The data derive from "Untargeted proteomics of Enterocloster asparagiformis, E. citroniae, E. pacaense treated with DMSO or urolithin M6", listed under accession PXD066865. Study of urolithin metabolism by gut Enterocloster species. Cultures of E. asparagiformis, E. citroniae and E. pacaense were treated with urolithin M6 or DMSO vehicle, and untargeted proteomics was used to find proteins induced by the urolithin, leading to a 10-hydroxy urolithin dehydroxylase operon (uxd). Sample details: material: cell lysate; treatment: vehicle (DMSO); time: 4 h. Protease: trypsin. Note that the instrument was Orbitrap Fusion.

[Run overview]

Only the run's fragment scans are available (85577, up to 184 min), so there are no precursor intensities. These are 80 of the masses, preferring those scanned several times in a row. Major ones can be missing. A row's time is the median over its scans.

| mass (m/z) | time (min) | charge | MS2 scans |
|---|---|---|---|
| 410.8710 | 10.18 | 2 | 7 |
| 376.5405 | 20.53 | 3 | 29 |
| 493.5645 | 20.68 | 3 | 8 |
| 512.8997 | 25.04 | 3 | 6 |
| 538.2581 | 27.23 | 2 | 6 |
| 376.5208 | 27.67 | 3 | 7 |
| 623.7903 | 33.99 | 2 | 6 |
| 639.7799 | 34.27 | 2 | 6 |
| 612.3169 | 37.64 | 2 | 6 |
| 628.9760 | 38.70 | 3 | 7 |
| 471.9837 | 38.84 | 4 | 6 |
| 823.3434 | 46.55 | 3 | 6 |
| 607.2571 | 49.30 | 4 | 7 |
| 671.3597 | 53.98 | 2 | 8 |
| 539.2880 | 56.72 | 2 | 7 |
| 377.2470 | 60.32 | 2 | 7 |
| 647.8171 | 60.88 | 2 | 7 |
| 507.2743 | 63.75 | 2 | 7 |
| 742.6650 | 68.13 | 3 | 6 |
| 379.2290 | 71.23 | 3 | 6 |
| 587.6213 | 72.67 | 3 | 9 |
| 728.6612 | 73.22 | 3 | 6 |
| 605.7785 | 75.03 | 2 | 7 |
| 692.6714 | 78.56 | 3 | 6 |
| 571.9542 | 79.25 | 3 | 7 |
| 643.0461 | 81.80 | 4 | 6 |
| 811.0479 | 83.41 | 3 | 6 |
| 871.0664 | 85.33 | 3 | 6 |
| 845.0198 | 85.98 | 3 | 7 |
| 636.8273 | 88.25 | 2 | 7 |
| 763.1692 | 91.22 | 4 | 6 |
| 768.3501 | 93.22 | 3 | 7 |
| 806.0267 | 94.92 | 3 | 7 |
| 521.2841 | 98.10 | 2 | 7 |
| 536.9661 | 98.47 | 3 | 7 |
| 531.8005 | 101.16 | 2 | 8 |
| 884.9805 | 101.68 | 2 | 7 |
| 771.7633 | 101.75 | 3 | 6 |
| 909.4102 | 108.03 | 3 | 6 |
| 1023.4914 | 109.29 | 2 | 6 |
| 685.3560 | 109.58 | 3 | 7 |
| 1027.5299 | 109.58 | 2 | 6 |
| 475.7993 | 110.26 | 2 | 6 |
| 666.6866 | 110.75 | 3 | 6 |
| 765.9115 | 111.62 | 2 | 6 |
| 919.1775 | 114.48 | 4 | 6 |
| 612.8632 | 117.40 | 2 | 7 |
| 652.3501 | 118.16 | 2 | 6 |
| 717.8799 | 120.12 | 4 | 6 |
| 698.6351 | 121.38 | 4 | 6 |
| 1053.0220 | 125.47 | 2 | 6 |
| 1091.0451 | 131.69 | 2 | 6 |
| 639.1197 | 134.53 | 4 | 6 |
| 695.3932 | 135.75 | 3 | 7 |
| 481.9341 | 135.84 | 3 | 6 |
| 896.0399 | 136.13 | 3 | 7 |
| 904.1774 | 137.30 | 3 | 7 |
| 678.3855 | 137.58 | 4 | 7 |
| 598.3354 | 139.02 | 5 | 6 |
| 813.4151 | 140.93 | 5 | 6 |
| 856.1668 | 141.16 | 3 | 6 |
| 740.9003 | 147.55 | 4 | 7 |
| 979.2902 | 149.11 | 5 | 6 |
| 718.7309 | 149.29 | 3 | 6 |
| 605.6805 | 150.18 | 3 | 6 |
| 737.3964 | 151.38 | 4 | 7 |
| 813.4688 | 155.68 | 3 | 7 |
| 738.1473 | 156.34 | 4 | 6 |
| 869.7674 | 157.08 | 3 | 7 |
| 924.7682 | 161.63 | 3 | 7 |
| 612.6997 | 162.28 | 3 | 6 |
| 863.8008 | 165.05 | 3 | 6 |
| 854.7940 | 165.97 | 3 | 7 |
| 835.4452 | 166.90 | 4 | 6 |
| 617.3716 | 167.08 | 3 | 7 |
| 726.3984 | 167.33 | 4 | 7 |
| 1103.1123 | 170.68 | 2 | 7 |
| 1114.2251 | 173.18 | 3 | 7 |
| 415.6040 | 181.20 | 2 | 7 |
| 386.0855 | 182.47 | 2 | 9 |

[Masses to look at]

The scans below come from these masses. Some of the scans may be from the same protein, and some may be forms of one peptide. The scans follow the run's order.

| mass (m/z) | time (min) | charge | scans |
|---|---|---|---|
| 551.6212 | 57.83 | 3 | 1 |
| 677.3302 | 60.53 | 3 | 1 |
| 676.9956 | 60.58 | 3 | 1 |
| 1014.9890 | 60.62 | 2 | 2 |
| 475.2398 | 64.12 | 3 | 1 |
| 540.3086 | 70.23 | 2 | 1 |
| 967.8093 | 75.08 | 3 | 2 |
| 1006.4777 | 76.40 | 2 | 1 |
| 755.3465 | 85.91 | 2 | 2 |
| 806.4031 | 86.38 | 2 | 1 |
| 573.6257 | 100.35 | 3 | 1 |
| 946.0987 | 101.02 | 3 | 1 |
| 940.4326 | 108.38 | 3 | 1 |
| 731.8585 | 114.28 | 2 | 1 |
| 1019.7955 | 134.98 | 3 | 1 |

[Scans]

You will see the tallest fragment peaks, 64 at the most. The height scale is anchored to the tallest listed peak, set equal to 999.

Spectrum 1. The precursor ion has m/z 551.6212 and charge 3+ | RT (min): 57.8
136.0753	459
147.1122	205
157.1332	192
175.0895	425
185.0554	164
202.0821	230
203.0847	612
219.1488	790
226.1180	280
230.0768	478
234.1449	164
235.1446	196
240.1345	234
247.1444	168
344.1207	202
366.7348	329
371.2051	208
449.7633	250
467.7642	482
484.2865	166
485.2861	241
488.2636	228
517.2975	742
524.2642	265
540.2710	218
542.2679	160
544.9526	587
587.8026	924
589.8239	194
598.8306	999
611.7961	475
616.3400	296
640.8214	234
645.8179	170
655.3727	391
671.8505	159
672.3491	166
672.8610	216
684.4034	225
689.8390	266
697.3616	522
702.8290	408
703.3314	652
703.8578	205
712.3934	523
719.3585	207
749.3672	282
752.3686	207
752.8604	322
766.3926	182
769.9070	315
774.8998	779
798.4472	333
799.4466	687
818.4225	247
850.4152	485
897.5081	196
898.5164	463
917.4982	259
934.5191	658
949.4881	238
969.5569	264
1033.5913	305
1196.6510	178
Fragment assignments: [(136.0753, "imm Y"), (147.1122, "y1"), (202.0821, "a2"), (230.0768, "b2"), (344.1207, "b3"), (366.7348, "y6^2"), (467.7642, "y8^2"), (517.2975, "y9^2"), (589.8239, "y10-H2O^2"), (598.8306, "y10^2"), (655.3727, "y11^2"), (712.3934, "y12^2"), (769.9070, "y13^2"), (917.4982, "y8-NH3"), (934.5191, "y8"), (1033.5913, "y9"), (1196.6510, "y10")]
Potential peptides:
1. NDNLYVSDLKDKTK, confident
From: Zinc-ribbon domain-containing protein (CLOSTASPAR_02760, C0D0H4, [Clostridium] asparagiforme)

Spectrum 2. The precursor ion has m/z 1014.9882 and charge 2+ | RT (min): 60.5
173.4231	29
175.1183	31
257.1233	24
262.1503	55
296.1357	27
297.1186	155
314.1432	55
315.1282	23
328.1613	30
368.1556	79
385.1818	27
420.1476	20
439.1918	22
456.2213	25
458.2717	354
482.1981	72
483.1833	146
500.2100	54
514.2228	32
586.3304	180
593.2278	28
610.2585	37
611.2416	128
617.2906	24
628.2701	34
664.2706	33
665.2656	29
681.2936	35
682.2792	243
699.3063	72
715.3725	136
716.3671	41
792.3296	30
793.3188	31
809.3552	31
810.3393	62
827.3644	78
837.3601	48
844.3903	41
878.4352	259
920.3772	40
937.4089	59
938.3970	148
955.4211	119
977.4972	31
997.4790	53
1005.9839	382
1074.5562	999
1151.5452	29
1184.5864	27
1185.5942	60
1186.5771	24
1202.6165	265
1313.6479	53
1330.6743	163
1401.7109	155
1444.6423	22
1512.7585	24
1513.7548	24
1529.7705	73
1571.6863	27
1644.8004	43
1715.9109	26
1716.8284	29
Fragment assignments: [(175.1183, "y1"), (257.1233, "int. QQ"), (262.1503, "y2"), (296.1357, "b3-H2O"), (297.1186, "b3-NH3"), (314.1432, "b3"), (315.1282, "int. QAD"), (328.1613, "int. QAQ"), (368.1556, "b4-NH3"), (385.1818, "b4"), (456.2213, "int. QAQQ"), (458.2717, "y4"), (482.1981, "b5-H2O"), (483.1833, "b5-NH3"), (500.2100, "b5"), (586.3304, "y5"), (610.2585, "b6-H2O"), (611.2416, "b6-NH3"), (617.2906, "int. PVYEQ"), (628.2701, "b6"), (681.2936, "b7-H2O"), (682.2792, "b7-NH3"), (699.3063, "b7"), (715.3725, "y6"), (809.3552, "b8-H2O"), (810.3393, "b8-NH3"), (827.3644, "b8"), (878.4352, "y7"), (937.4089, "b9-H2O"), (938.3970, "b9-NH3"), (955.4211, "b9"), (977.4972, "y8"), (1005.9839, "precursor-H2O^2"), (1074.5562, "y9"), (1151.5452, "b11"), (1185.5942, "y10-NH3"), (1202.6165, "y10"), (1313.6479, "y11-NH3"), (1330.6743, "y11"), (1401.7109, "y12"), (1529.7705, "y13"), (1644.8004, "y14")]
Potential peptides:
1. QGQADQAQQPVYEQPVSR, confident
From: Zinc-ribbon domain-containing protein (CLOSTASPAR_02760, C0D0H4, [Clostridium] asparagiforme)

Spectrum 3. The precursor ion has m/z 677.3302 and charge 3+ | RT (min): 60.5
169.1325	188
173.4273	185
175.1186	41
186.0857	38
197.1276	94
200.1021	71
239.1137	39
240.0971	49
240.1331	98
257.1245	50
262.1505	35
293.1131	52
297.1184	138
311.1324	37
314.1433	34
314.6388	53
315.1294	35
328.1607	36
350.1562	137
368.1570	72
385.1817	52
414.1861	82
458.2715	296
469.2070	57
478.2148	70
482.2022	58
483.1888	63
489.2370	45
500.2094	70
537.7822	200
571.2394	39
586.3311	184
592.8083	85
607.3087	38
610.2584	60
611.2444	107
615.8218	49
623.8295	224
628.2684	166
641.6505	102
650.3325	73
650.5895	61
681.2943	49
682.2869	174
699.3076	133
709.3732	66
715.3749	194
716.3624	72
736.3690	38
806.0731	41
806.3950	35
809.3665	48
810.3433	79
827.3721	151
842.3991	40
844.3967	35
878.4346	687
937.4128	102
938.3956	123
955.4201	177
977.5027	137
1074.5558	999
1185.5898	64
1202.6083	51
Fragment assignments: [(169.1325, "int. PV-CO"), (175.1186, "y1"), (186.0857, "b2"), (197.1276, "int. PV"), (200.1021, "int. QA"), (257.1245, "int. QQ"), (262.1505, "y2"), (293.1131, "int. YE"), (297.1184, "b3-NH3"), (314.1433, "b3"), (315.1294, "int. QAD"), (328.1607, "int. QAQ"), (368.1570, "b4-NH3"), (385.1817, "b4"), (458.2715, "y4"), (482.2022, "b5-H2O"), (489.2370, "int. PVYE"), (500.2094, "b5"), (537.7822, "y9^2"), (586.3311, "y5"), (592.8083, "y10-H2O^2"), (610.2584, "b6-H2O"), (611.2444, "b6-NH3"), (628.2684, "b6"), (681.2943, "b7-H2O"), (699.3076, "b7"), (715.3749, "y6"), (810.3433, "b8-NH3"), (878.4346, "y7"), (937.4128, "b9-H2O"), (938.3956, "b9-NH3"), (955.4201, "b9"), (977.5027, "y8"), (1074.5558, "y9"), (1185.5898, "y10-NH3"), (1202.6083, "y10")]
Potential peptides:
1. QGQADQAQQPVYEQPVSR selected as M+1, confident
From: Zinc-ribbon domain-containing protein (CLOSTASPAR_02760, C0D0H4, [Clostridium] asparagiforme)

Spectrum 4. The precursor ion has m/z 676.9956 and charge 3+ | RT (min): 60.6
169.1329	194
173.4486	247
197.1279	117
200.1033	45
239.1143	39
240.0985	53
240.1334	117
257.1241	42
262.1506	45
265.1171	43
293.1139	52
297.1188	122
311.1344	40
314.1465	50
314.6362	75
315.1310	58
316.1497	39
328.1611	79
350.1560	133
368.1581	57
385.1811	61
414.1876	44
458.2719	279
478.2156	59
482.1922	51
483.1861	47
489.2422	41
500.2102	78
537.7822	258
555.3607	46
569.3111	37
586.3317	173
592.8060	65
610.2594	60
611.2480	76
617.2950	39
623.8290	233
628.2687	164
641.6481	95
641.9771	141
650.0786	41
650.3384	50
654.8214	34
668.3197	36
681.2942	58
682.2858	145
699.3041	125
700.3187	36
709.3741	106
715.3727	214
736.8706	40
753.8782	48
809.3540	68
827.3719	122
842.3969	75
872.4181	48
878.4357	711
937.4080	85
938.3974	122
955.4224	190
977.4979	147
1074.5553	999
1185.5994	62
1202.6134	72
The same neutral mass as scan 2, in a different charge state and at about the same time. Shared peaks include scan 2's y2, y4, y5, y6, y7, y8, y9 and y10.
Fragment assignments: [(169.1329, "int. PV-CO"), (197.1279, "int. PV"), (200.1033, "int. QA"), (257.1241, "int. QQ"), (262.1506, "y2"), (265.1171, "int. YE-CO"), (293.1139, "int. YE"), (297.1188, "b3-NH3"), (314.1465, "b3"), (315.1310, "int. QAD"), (328.1611, "int. QAQ"), (368.1581, "b4-NH3"), (385.1811, "b4"), (458.2719, "y4"), (483.1861, "b5-NH3"), (500.2102, "b5"), (537.7822, "y9^2"), (586.3317, "y5"), (592.8060, "y10-H2O^2"), (610.2594, "b6-H2O"), (611.2480, "b6-NH3"), (617.2950, "int. PVYEQ"), (628.2687, "b6"), (681.2942, "b7-H2O"), (682.2858, "b7-NH3"), (699.3041, "b7"), (715.3727, "y6"), (809.3540, "b8-H2O"), (827.3719, "b8"), (878.4357, "y7"), (937.4080, "b9-H2O"), (938.3974, "b9-NH3"), (955.4224, "b9"), (977.4979, "y8"), (1074.5553, "y9"), (1185.5994, "y10-NH3"), (1202.6134, "y10")]
Potential peptides:
1. QGQADQAQQPVYEQPVSR, fairly confident
From: Zinc-ribbon domain-containing protein (CLOSTASPAR_02760, C0D0H4, [Clostridium] asparagiforme)

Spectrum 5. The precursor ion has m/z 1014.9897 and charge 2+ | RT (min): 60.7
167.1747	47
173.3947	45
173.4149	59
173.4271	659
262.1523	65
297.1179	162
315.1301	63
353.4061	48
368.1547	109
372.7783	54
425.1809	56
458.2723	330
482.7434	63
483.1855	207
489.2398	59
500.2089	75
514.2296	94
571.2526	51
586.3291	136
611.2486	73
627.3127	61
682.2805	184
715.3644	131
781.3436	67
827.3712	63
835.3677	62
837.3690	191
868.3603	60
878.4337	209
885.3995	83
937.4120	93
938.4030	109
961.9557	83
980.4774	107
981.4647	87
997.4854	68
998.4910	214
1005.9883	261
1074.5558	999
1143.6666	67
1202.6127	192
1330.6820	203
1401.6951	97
The same neutral mass as scan 4, at another charge and at about the same time. Shared peaks include that scan's b8, y2, y4, y5, y6, y7, y9 and y10.
Fragment assignments: [(262.1523, "y2"), (297.1179, "b3-NH3"), (315.1301, "int. QAD"), (368.1547, "b4-NH3"), (458.2723, "y4"), (483.1855, "b5-NH3"), (500.2089, "b5"), (586.3291, "y5"), (611.2486, "b6-NH3"), (682.2805, "b7-NH3"), (715.3644, "y6"), (827.3712, "b8"), (878.4337, "y7"), (937.4120, "b9-H2O"), (938.4030, "b9-NH3"), (1005.9883, "precursor-H2O^2"), (1074.5558, "y9"), (1202.6127, "y10"), (1330.6820, "y11"), (1401.6951, "y12")]
Potential peptides:
1. QGQADQAQQPVYEQPVSR, confident
From: Zinc-ribbon domain-containing protein (CLOSTASPAR_02760, C0D0H4, [Clostridium] asparagiforme)

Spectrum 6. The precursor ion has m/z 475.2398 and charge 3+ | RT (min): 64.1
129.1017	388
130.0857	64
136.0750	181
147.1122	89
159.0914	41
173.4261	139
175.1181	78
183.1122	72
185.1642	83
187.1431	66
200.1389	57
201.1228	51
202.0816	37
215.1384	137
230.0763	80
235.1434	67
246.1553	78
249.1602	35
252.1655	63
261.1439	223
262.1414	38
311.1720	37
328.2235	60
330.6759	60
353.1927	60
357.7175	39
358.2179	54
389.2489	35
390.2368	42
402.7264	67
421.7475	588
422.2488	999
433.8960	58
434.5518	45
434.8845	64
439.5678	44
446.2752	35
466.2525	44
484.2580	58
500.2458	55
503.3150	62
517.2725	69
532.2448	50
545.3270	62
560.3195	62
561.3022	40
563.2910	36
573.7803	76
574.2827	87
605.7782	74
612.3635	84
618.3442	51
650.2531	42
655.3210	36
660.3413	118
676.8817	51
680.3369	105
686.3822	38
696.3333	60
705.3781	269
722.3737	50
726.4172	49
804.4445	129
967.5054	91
Relative to scan 1, this peptide measures about 229.14 Da lighter. Recurring here: scan 1's b2 and y1. Moved by the same mass, divided by the ion's charge: scan 1's y6^2 to 252.1655 (y4^2 here), y8 to 705.3781 (y6 here), y8^2 to 353.1927 (y6^2 here), y9 to 804.4445 (y7 here), y9^2 to 402.7264 (y7^2 here).
Fragment assignments: [(129.1017, "y1-H2O"), (130.0857, "y1-NH3"), (136.0750, "imm Y"), (147.1122, "y1"), (202.0816, "a2"), (230.0763, "b2"), (252.1655, "y4^2"), (262.1414, "y2"), (353.1927, "y6^2"), (390.2368, "y3"), (402.7264, "y7^2"), (484.2580, "y8^2"), (503.3150, "y4"), (618.3442, "y5"), (705.3781, "y6"), (804.4445, "y7"), (967.5054, "y8")]
Potential peptides:
1. NDNLYVSDLKDK, confident
From: Zinc-ribbon domain-containing protein (CLOSTASPAR_02760, C0D0H4, [Clostridium] asparagiforme)

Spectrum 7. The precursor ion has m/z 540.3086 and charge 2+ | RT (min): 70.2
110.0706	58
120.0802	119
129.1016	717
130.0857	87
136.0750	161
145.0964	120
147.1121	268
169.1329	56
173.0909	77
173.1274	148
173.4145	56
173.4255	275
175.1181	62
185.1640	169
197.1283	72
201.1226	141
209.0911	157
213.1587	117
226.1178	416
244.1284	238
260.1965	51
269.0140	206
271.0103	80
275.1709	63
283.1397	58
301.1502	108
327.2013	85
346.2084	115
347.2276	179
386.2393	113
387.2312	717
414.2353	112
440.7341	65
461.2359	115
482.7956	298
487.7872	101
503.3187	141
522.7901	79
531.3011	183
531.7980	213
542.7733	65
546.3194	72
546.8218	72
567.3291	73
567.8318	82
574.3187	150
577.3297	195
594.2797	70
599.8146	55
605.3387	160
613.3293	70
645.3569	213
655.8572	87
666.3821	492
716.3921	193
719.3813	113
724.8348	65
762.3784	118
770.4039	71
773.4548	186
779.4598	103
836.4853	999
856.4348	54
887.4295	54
Fragment assignments: [(129.1016, "y1-H2O"), (130.0857, "y1-NH3"), (136.0750, "imm Y"), (147.1121, "y1"), (226.1178, "b2-H2O"), (244.1284, "b2"), (260.1965, "y2"), (283.1397, "b3-H2O"), (301.1502, "b3"), (347.2276, "y3"), (386.2393, "a4"), (414.2353, "b4"), (482.7956, "y9^2"), (503.3187, "y5"), (531.3011, "precursor-H2O^2"), (531.7980, "precursor-NH3^2"), (666.3821, "y6"), (779.4598, "y7"), (836.4853, "y8")]
Potential peptides:
1. DKGIYGVSLK, confident
From: Zinc-ribbon domain-containing protein (CLOSTASPAR_02760, C0D0H4, [Clostridium] asparagiforme)

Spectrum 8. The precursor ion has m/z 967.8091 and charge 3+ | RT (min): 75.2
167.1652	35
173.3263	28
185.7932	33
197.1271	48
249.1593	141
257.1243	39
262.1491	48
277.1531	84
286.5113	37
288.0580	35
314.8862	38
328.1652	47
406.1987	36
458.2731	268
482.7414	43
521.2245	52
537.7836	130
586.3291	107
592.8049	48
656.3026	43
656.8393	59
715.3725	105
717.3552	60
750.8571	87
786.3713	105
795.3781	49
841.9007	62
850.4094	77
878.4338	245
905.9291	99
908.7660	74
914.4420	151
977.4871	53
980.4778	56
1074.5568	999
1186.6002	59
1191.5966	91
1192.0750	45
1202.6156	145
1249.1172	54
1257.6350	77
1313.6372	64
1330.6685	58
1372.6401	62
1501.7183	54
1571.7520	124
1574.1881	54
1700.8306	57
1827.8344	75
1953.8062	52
Against scan 4, this peptide measures about 872.44 Da heavier. Shared peaks include scan 4's y4, y5, y6, y7, y8, y9, y9^2 and y10. Moved by the same mass: that scan's b3 to 1186.6002 (b10 here), b4 to 1257.6350 (b11 here), b5 to 1372.6401 (b12 here), b7 to 1571.7520 (b14 here), b9 to 1827.8344 (b16 here).
Fragment assignments: [(197.1271, "int. PV"), (249.1593, "a2"), (257.1243, "int. QQ"), (262.1491, "y2"), (277.1531, "b2"), (406.1987, "b3"), (458.2731, "y4"), (521.2245, "b4"), (537.7836, "y9^2"), (586.3291, "y5"), (592.8049, "y10-H2O^2"), (656.8393, "y11-H2O^2"), (715.3725, "y6"), (717.3552, "b6"), (750.8571, "b13^2"), (786.3713, "b14^2"), (841.9007, "b15-NH3^2"), (850.4094, "b15^2"), (878.4338, "y7"), (905.9291, "b16-NH3^2"), (914.4420, "b16^2"), (977.4871, "y8"), (1074.5568, "y9"), (1186.6002, "b10"), (1202.6156, "y10"), (1257.6350, "b11"), (1313.6372, "y11-NH3"), (1330.6685, "y11"), (1372.6401, "b12"), (1571.7520, "b14"), (1827.8344, "b16")]
Potential peptides:
1. IYEDPVRQGQADQAQQPVYEQPVSR, confident
From: Zinc-ribbon domain-containing protein (CLOSTASPAR_02760, C0D0H4, [Clostridium] asparagiforme)

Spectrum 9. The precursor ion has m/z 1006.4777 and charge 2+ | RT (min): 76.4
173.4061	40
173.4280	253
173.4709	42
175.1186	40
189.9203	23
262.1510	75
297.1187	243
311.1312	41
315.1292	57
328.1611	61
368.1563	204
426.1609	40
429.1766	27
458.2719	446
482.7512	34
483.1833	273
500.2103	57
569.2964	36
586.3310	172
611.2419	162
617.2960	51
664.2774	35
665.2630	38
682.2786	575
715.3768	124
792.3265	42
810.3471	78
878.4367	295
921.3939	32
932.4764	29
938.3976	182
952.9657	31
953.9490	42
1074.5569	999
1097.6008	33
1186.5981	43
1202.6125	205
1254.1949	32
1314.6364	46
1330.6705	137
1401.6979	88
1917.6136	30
Relative to scan 2, this peptide measures about 17.02 Da lighter. Shared peaks include that scan's y2, y4, y5, y6, y7, y9, y10 and y11. Shifted by that mass: that scan's b3 to 297.1187, b4 to 368.1563, b5 to 483.1833, b6 to 611.2419, b7 to 682.2786.
Fragment assignments: [(175.1186, "y1"), (262.1510, "y2"), (297.1187, "b3"), (315.1292, "int. QAD"), (328.1611, "int. QAQ"), (368.1563, "b4"), (458.2719, "y4"), (483.1833, "b5"), (586.3310, "y5"), (611.2419, "b6"), (617.2960, "int. PVYEQ"), (682.2786, "b7"), (715.3768, "y6"), (792.3265, "b8-H2O"), (878.4367, "y7"), (938.3976, "b9"), (1074.5569, "y9"), (1202.6125, "y10"), (1330.6705, "y11")]
Potential peptides:
1. (pyro)-QGQADQAQQPVYEQPVSR, confident
From: Zinc-ribbon domain-containing protein (CLOSTASPAR_02760, C0D0H4, [Clostridium] asparagiforme)

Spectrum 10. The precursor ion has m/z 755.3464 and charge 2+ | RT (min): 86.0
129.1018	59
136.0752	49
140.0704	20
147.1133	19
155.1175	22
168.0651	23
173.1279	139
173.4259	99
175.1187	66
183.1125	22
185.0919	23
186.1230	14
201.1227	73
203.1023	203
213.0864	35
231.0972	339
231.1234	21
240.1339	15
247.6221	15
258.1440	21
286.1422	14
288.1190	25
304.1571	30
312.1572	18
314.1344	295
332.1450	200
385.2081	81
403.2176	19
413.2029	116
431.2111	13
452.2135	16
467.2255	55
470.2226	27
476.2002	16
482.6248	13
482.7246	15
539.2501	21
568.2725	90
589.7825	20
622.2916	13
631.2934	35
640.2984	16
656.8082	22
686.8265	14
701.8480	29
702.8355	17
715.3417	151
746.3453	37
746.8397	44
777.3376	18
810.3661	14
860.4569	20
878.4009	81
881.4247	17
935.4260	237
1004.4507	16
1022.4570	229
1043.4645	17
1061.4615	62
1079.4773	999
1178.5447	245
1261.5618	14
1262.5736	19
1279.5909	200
Fragment assignments: [(136.0752, "imm Y"), (173.1279, "int. TV-CO"), (175.1187, "y1"), (183.1125, "int. TV-H2O"), (201.1227, "int. TV"), (203.1023, "a2"), (213.0864, "b2-H2O"), (231.0972, "b2"), (240.1339, "int. TVG-H2O"), (258.1440, "int. TVG"), (304.1571, "y2"), (314.1344, "b3-H2O"), (332.1450, "b3"), (403.2176, "a4"), (413.2029, "b4-H2O"), (431.2111, "b4"), (467.2255, "y3"), (470.2226, "b5-H2O"), (568.2725, "y4"), (589.7825, "y10^2"), (631.2934, "y11-H2O^2"), (640.2984, "y11^2"), (715.3417, "y5"), (746.3453, "precursor-H2O^2"), (746.8397, "precursor-NH3^2"), (777.3376, "b8-H2O"), (878.4009, "y6"), (935.4260, "y7"), (1004.4507, "y8-H2O"), (1022.4570, "y8"), (1043.4645, "b10"), (1061.4615, "y9-H2O"), (1079.4773, "y9"), (1178.5447, "y10"), (1262.5736, "y11-NH3"), (1279.5909, "y11")]
Potential peptides:
1. TETVGSGYFTYER, confident
From: Zinc-ribbon domain-containing protein (CLOSTASPAR_02760, C0D0H4, [Clostridium] asparagiforme)

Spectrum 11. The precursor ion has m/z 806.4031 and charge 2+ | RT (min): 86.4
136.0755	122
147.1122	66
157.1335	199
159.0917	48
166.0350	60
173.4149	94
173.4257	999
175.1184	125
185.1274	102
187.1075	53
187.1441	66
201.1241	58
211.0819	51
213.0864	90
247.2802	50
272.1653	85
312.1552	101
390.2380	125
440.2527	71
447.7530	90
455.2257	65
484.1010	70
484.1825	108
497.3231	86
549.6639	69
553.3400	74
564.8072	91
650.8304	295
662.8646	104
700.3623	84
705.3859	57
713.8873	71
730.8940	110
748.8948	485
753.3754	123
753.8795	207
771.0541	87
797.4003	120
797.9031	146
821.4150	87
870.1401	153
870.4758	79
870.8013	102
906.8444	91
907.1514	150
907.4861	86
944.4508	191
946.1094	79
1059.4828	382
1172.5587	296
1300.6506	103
Fragment assignments: [(136.0755, "imm Y"), (175.1184, "y1"), (213.0864, "b2"), (312.1552, "b3"), (440.2527, "b4"), (553.3400, "b5"), (650.8304, "y11^2"), (700.3623, "y12^2"), (748.8948, "y13^2"), (797.4003, "precursor-H2O^2"), (797.9031, "precursor-NH3^2"), (907.4861, "b9-H2O"), (944.4508, "y8"), (1059.4828, "y9"), (1172.5587, "y10"), (1300.6506, "y11")]
Potential peptides:
1. DPVKIDSGIEGYYR, confident
From: Zinc-ribbon domain-containing protein (CLOSTASPAR_02760, C0D0H4, [Clostridium] asparagiforme)

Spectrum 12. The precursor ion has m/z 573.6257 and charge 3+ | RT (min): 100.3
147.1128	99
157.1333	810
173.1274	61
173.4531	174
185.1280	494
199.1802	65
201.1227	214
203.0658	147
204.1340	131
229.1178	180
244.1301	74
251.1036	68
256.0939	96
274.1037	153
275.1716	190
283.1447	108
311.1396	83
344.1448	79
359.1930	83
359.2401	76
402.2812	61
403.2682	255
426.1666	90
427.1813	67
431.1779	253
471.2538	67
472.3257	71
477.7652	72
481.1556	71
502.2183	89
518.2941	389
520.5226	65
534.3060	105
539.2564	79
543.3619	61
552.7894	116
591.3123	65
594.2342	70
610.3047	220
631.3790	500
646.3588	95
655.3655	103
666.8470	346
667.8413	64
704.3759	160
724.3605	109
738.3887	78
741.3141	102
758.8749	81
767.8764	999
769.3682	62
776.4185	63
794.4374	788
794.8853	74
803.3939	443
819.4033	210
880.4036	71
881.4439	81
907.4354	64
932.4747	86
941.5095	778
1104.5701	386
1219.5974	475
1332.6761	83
Fragment assignments: [(147.1128, "y1"), (157.1333, "a2"), (185.1280, "b2"), (201.1227, "int. DI-CO"), (203.0658, "int. SD"), (204.1340, "y2"), (229.1178, "int. DI"), (244.1301, "int. DK"), (256.0939, "int. ASD-H2O"), (274.1037, "int. ASD"), (275.1716, "y3"), (283.1447, "int. YF-CO"), (311.1396, "int. YF"), (344.1448, "int. DID"), (403.2682, "y4"), (426.1666, "int. DYF"), (431.1779, "int. SDID"), (471.2538, "y8^2"), (518.2941, "y5"), (552.7894, "y9^2"), (610.3047, "y10^2"), (631.3790, "y6"), (666.8470, "y11^2"), (724.3605, "y12^2"), (758.8749, "y13-H2O^2"), (767.8764, "y13^2"), (794.4374, "y7"), (794.8853, "y14-NH3^2"), (803.3939, "y14^2"), (941.5095, "y8"), (1104.5701, "y9"), (1219.5974, "y10"), (1332.6761, "y11")]
Potential peptides:
1. LASDIDYFYLDKAGK, confident
From: Zinc-ribbon domain-containing protein (CLOSTASPAR_02760, C0D0H4, [Clostridium] asparagiforme)

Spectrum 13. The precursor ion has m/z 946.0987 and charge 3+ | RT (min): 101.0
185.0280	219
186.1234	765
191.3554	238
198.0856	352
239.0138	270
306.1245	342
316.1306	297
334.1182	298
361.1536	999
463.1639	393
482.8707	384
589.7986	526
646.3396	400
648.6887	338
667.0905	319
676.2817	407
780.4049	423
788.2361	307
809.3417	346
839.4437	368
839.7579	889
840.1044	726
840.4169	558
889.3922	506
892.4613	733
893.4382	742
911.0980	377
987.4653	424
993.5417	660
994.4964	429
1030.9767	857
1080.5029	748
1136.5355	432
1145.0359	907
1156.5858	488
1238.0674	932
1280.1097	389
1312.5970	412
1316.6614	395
Fragment assignments: [(186.1234, "a2"), (361.1536, "b3"), (463.1639, "int. M(ox)WE"), (676.2817, "b5"), (987.4653, "y17^2"), (993.5417, "y8"), (1030.9767, "y18^2"), (1080.5029, "y19^2"), (1136.5355, "y20-NH3^2"), (1145.0359, "y20^2"), (1156.5858, "y9"), (1238.0674, "y21^2")]
Potential peptides:
1. NVM(ox)WEVSNSDGTDDIYYQDLAQKK selected as M+1, fairly confident
From: Zinc-ribbon domain-containing protein (CLOSTASPAR_02760, C0D0H4, [Clostridium] asparagiforme)

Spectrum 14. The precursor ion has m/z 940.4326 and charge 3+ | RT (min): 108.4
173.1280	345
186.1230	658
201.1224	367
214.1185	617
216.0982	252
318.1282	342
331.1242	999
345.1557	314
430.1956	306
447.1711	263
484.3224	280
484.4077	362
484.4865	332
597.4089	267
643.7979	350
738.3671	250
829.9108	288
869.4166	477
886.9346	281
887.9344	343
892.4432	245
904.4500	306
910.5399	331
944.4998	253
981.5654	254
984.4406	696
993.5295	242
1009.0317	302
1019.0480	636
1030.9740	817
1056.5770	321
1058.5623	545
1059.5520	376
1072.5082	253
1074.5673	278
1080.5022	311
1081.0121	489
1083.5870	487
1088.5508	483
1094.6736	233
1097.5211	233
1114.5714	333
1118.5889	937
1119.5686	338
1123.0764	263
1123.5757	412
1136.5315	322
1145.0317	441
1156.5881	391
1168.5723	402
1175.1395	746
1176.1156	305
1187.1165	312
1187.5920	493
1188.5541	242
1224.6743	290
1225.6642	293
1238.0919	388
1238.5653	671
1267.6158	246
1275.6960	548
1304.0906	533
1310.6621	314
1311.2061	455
Fragment assignments: [(186.1230, "a2"), (214.1185, "b2"), (345.1557, "b3"), (886.9346, "y15^2"), (993.5295, "y8"), (1030.9740, "y18^2"), (1080.5022, "y19^2"), (1081.0121, "y19^2 isotope"), (1136.5315, "y20-NH3^2"), (1145.0317, "y20^2"), (1156.5881, "y9"), (1238.0919, "y21^2")]
Potential peptides:
1. NVMWEVSNSDGTDDIYYQDLAQKK, fairly confident
From: Zinc-ribbon domain-containing protein (CLOSTASPAR_02760, C0D0H4, [Clostridium] asparagiforme)

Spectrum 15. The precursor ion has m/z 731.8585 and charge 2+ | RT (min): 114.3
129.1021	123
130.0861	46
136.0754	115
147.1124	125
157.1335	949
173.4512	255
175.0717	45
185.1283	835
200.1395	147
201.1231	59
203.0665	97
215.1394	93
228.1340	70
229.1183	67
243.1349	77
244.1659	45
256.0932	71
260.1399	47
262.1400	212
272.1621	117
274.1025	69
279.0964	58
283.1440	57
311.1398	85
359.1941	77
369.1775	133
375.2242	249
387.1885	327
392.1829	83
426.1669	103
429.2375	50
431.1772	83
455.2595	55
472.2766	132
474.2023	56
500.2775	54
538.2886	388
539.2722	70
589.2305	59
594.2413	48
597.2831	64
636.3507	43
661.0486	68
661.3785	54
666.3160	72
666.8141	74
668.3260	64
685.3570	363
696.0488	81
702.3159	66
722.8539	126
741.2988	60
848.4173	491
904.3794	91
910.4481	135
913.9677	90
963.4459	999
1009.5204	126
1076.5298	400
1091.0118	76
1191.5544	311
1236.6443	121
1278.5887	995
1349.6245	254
Relative to scan 12, the neutral mass is about 256.15 Da lighter. The peaks in common include that scan's b2 and y1. Moved by the same mass: that scan's y5 to 262.1400 (y2 here), y6 to 375.2242 (y3 here), y7 to 538.2886 (y4 here), y8 to 685.3570 (y5 here), y9 to 848.4173 (y6 here).
Fragment assignments: [(129.1021, "y1-H2O"), (130.0861, "y1-NH3"), (136.0754, "imm Y"), (147.1124, "y1"), (157.1335, "a2"), (175.0717, "int. SD-CO"), (185.1283, "b2"), (201.1231, "int. DI-CO"), (203.0665, "int. SD"), (229.1183, "int. DI"), (244.1659, "a3"), (256.0932, "int. ASD-H2O"), (262.1400, "y2"), (272.1621, "b3"), (274.1025, "int. ASD"), (279.0964, "int. DY"), (283.1440, "int. YF-CO"), (311.1398, "int. YF"), (359.1941, "a4"), (369.1775, "b4-H2O"), (375.2242, "y3"), (387.1885, "b4"), (392.1829, "int. IDY"), (426.1669, "int. DYF"), (431.1772, "int. SDID"), (472.2766, "a5"), (474.2023, "int. YFY"), (500.2775, "b5"), (538.2886, "y4"), (589.2305, "int. DYFY"), (597.2831, "b6-H2O"), (666.3160, "y11-H2O^2"), (666.8141, "y11-H2O^2 isotope"), (668.3260, "y5-NH3"), (685.3570, "y5"), (722.8539, "precursor-H2O^2"), (848.4173, "y6"), (963.4459, "y7"), (1076.5298, "y8"), (1191.5544, "y9"), (1278.5887, "y10"), (1349.6245, "y11")]
Potential peptides:
1. LASDIDYFYLDK, confident
From: Zinc-ribbon domain-containing protein (CLOSTASPAR_02760, C0D0H4, [Clostridium] asparagiforme)

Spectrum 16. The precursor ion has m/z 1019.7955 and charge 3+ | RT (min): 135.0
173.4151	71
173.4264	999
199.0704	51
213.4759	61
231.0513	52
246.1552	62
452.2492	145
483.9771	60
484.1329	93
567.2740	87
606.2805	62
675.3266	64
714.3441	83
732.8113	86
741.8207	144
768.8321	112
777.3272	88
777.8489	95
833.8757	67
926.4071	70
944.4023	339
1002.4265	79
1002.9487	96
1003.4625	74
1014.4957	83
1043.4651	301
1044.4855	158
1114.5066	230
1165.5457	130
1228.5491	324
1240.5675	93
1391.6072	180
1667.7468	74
Fragment assignments: [(452.2492, "y4"), (567.2740, "y5"), (714.3441, "y6"), (732.8113, "b13-H2O^2"), (741.8207, "b13^2"), (768.8321, "b14-NH3^2"), (777.3272, "b14^2"), (833.8757, "b15^2"), (944.4023, "y8"), (1043.4651, "y9"), (1114.5066, "y10"), (1165.5457, "b10"), (1228.5491, "y11"), (1391.6072, "y12")]
Potential peptides:
1. KPVEYTDNFADSDALYNAVDDFDTGFK, fairly confident
From: Zinc-ribbon domain-containing protein (CLOSTASPAR_02760, C0D0H4, [Clostridium] asparagiforme)

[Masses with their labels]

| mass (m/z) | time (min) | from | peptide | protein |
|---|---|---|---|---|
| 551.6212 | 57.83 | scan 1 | NDNLYVSDLKDKTK | Zinc-ribbon domain-containing protein (C0D0H4) |
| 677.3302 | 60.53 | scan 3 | QGQADQAQQPVYEQPVSR selected as M+1 | Zinc-ribbon domain-containing protein (C0D0H4) |
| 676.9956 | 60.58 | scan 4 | QGQADQAQQPVYEQPVSR | Zinc-ribbon domain-containing protein (C0D0H4) |
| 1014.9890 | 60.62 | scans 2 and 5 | QGQADQAQQPVYEQPVSR | Zinc-ribbon domain-containing protein (C0D0H4) |
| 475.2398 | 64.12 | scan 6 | NDNLYVSDLKDK | Zinc-ribbon domain-containing protein (C0D0H4) |
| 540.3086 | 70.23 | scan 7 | DKGIYGVSLK | Zinc-ribbon domain-containing protein (C0D0H4) |
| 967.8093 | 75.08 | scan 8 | IYEDPVRQGQADQAQQPVYEQPVSR | Zinc-ribbon domain-containing protein (C0D0H4) |
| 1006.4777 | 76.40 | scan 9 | (pyro)-QGQADQAQQPVYEQPVSR | Zinc-ribbon domain-containing protein (C0D0H4) |
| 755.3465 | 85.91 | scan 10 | TETVGSGYFTYER | Zinc-ribbon domain-containing protein (C0D0H4) |
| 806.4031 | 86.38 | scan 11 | DPVKIDSGIEGYYR | Zinc-ribbon domain-containing protein (C0D0H4) |
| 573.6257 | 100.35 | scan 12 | LASDIDYFYLDKAGK | Zinc-ribbon domain-containing protein (C0D0H4) |
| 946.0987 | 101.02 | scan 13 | NVM(ox)WEVSNSDGTDDIYYQDLAQKK selected as M+1 | Zinc-ribbon domain-containing protein (C0D0H4) |
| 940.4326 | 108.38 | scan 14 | NVMWEVSNSDGTDDIYYQDLAQKK | Zinc-ribbon domain-containing protein (C0D0H4) |
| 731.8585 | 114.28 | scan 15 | LASDIDYFYLDK | Zinc-ribbon domain-containing protein (C0D0H4) |
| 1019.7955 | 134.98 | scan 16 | KPVEYTDNFADSDALYNAVDDFDTGFK | Zinc-ribbon domain-containing protein (C0D0H4) |

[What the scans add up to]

- Scans 1, 2, 3, 4, 5, 6, 7, 8, 9, 10, 11, 12, 13, 14, 15 and 16: 11 peptides of Zinc-ribbon domain-containing protein (CLOSTASPAR_02760, C0D0H4, [Clostridium] asparagiforme). These scans cover residues 49-73, 194-203, 208-234, 267-280, 292-344 and 440-452 of its 763 residues.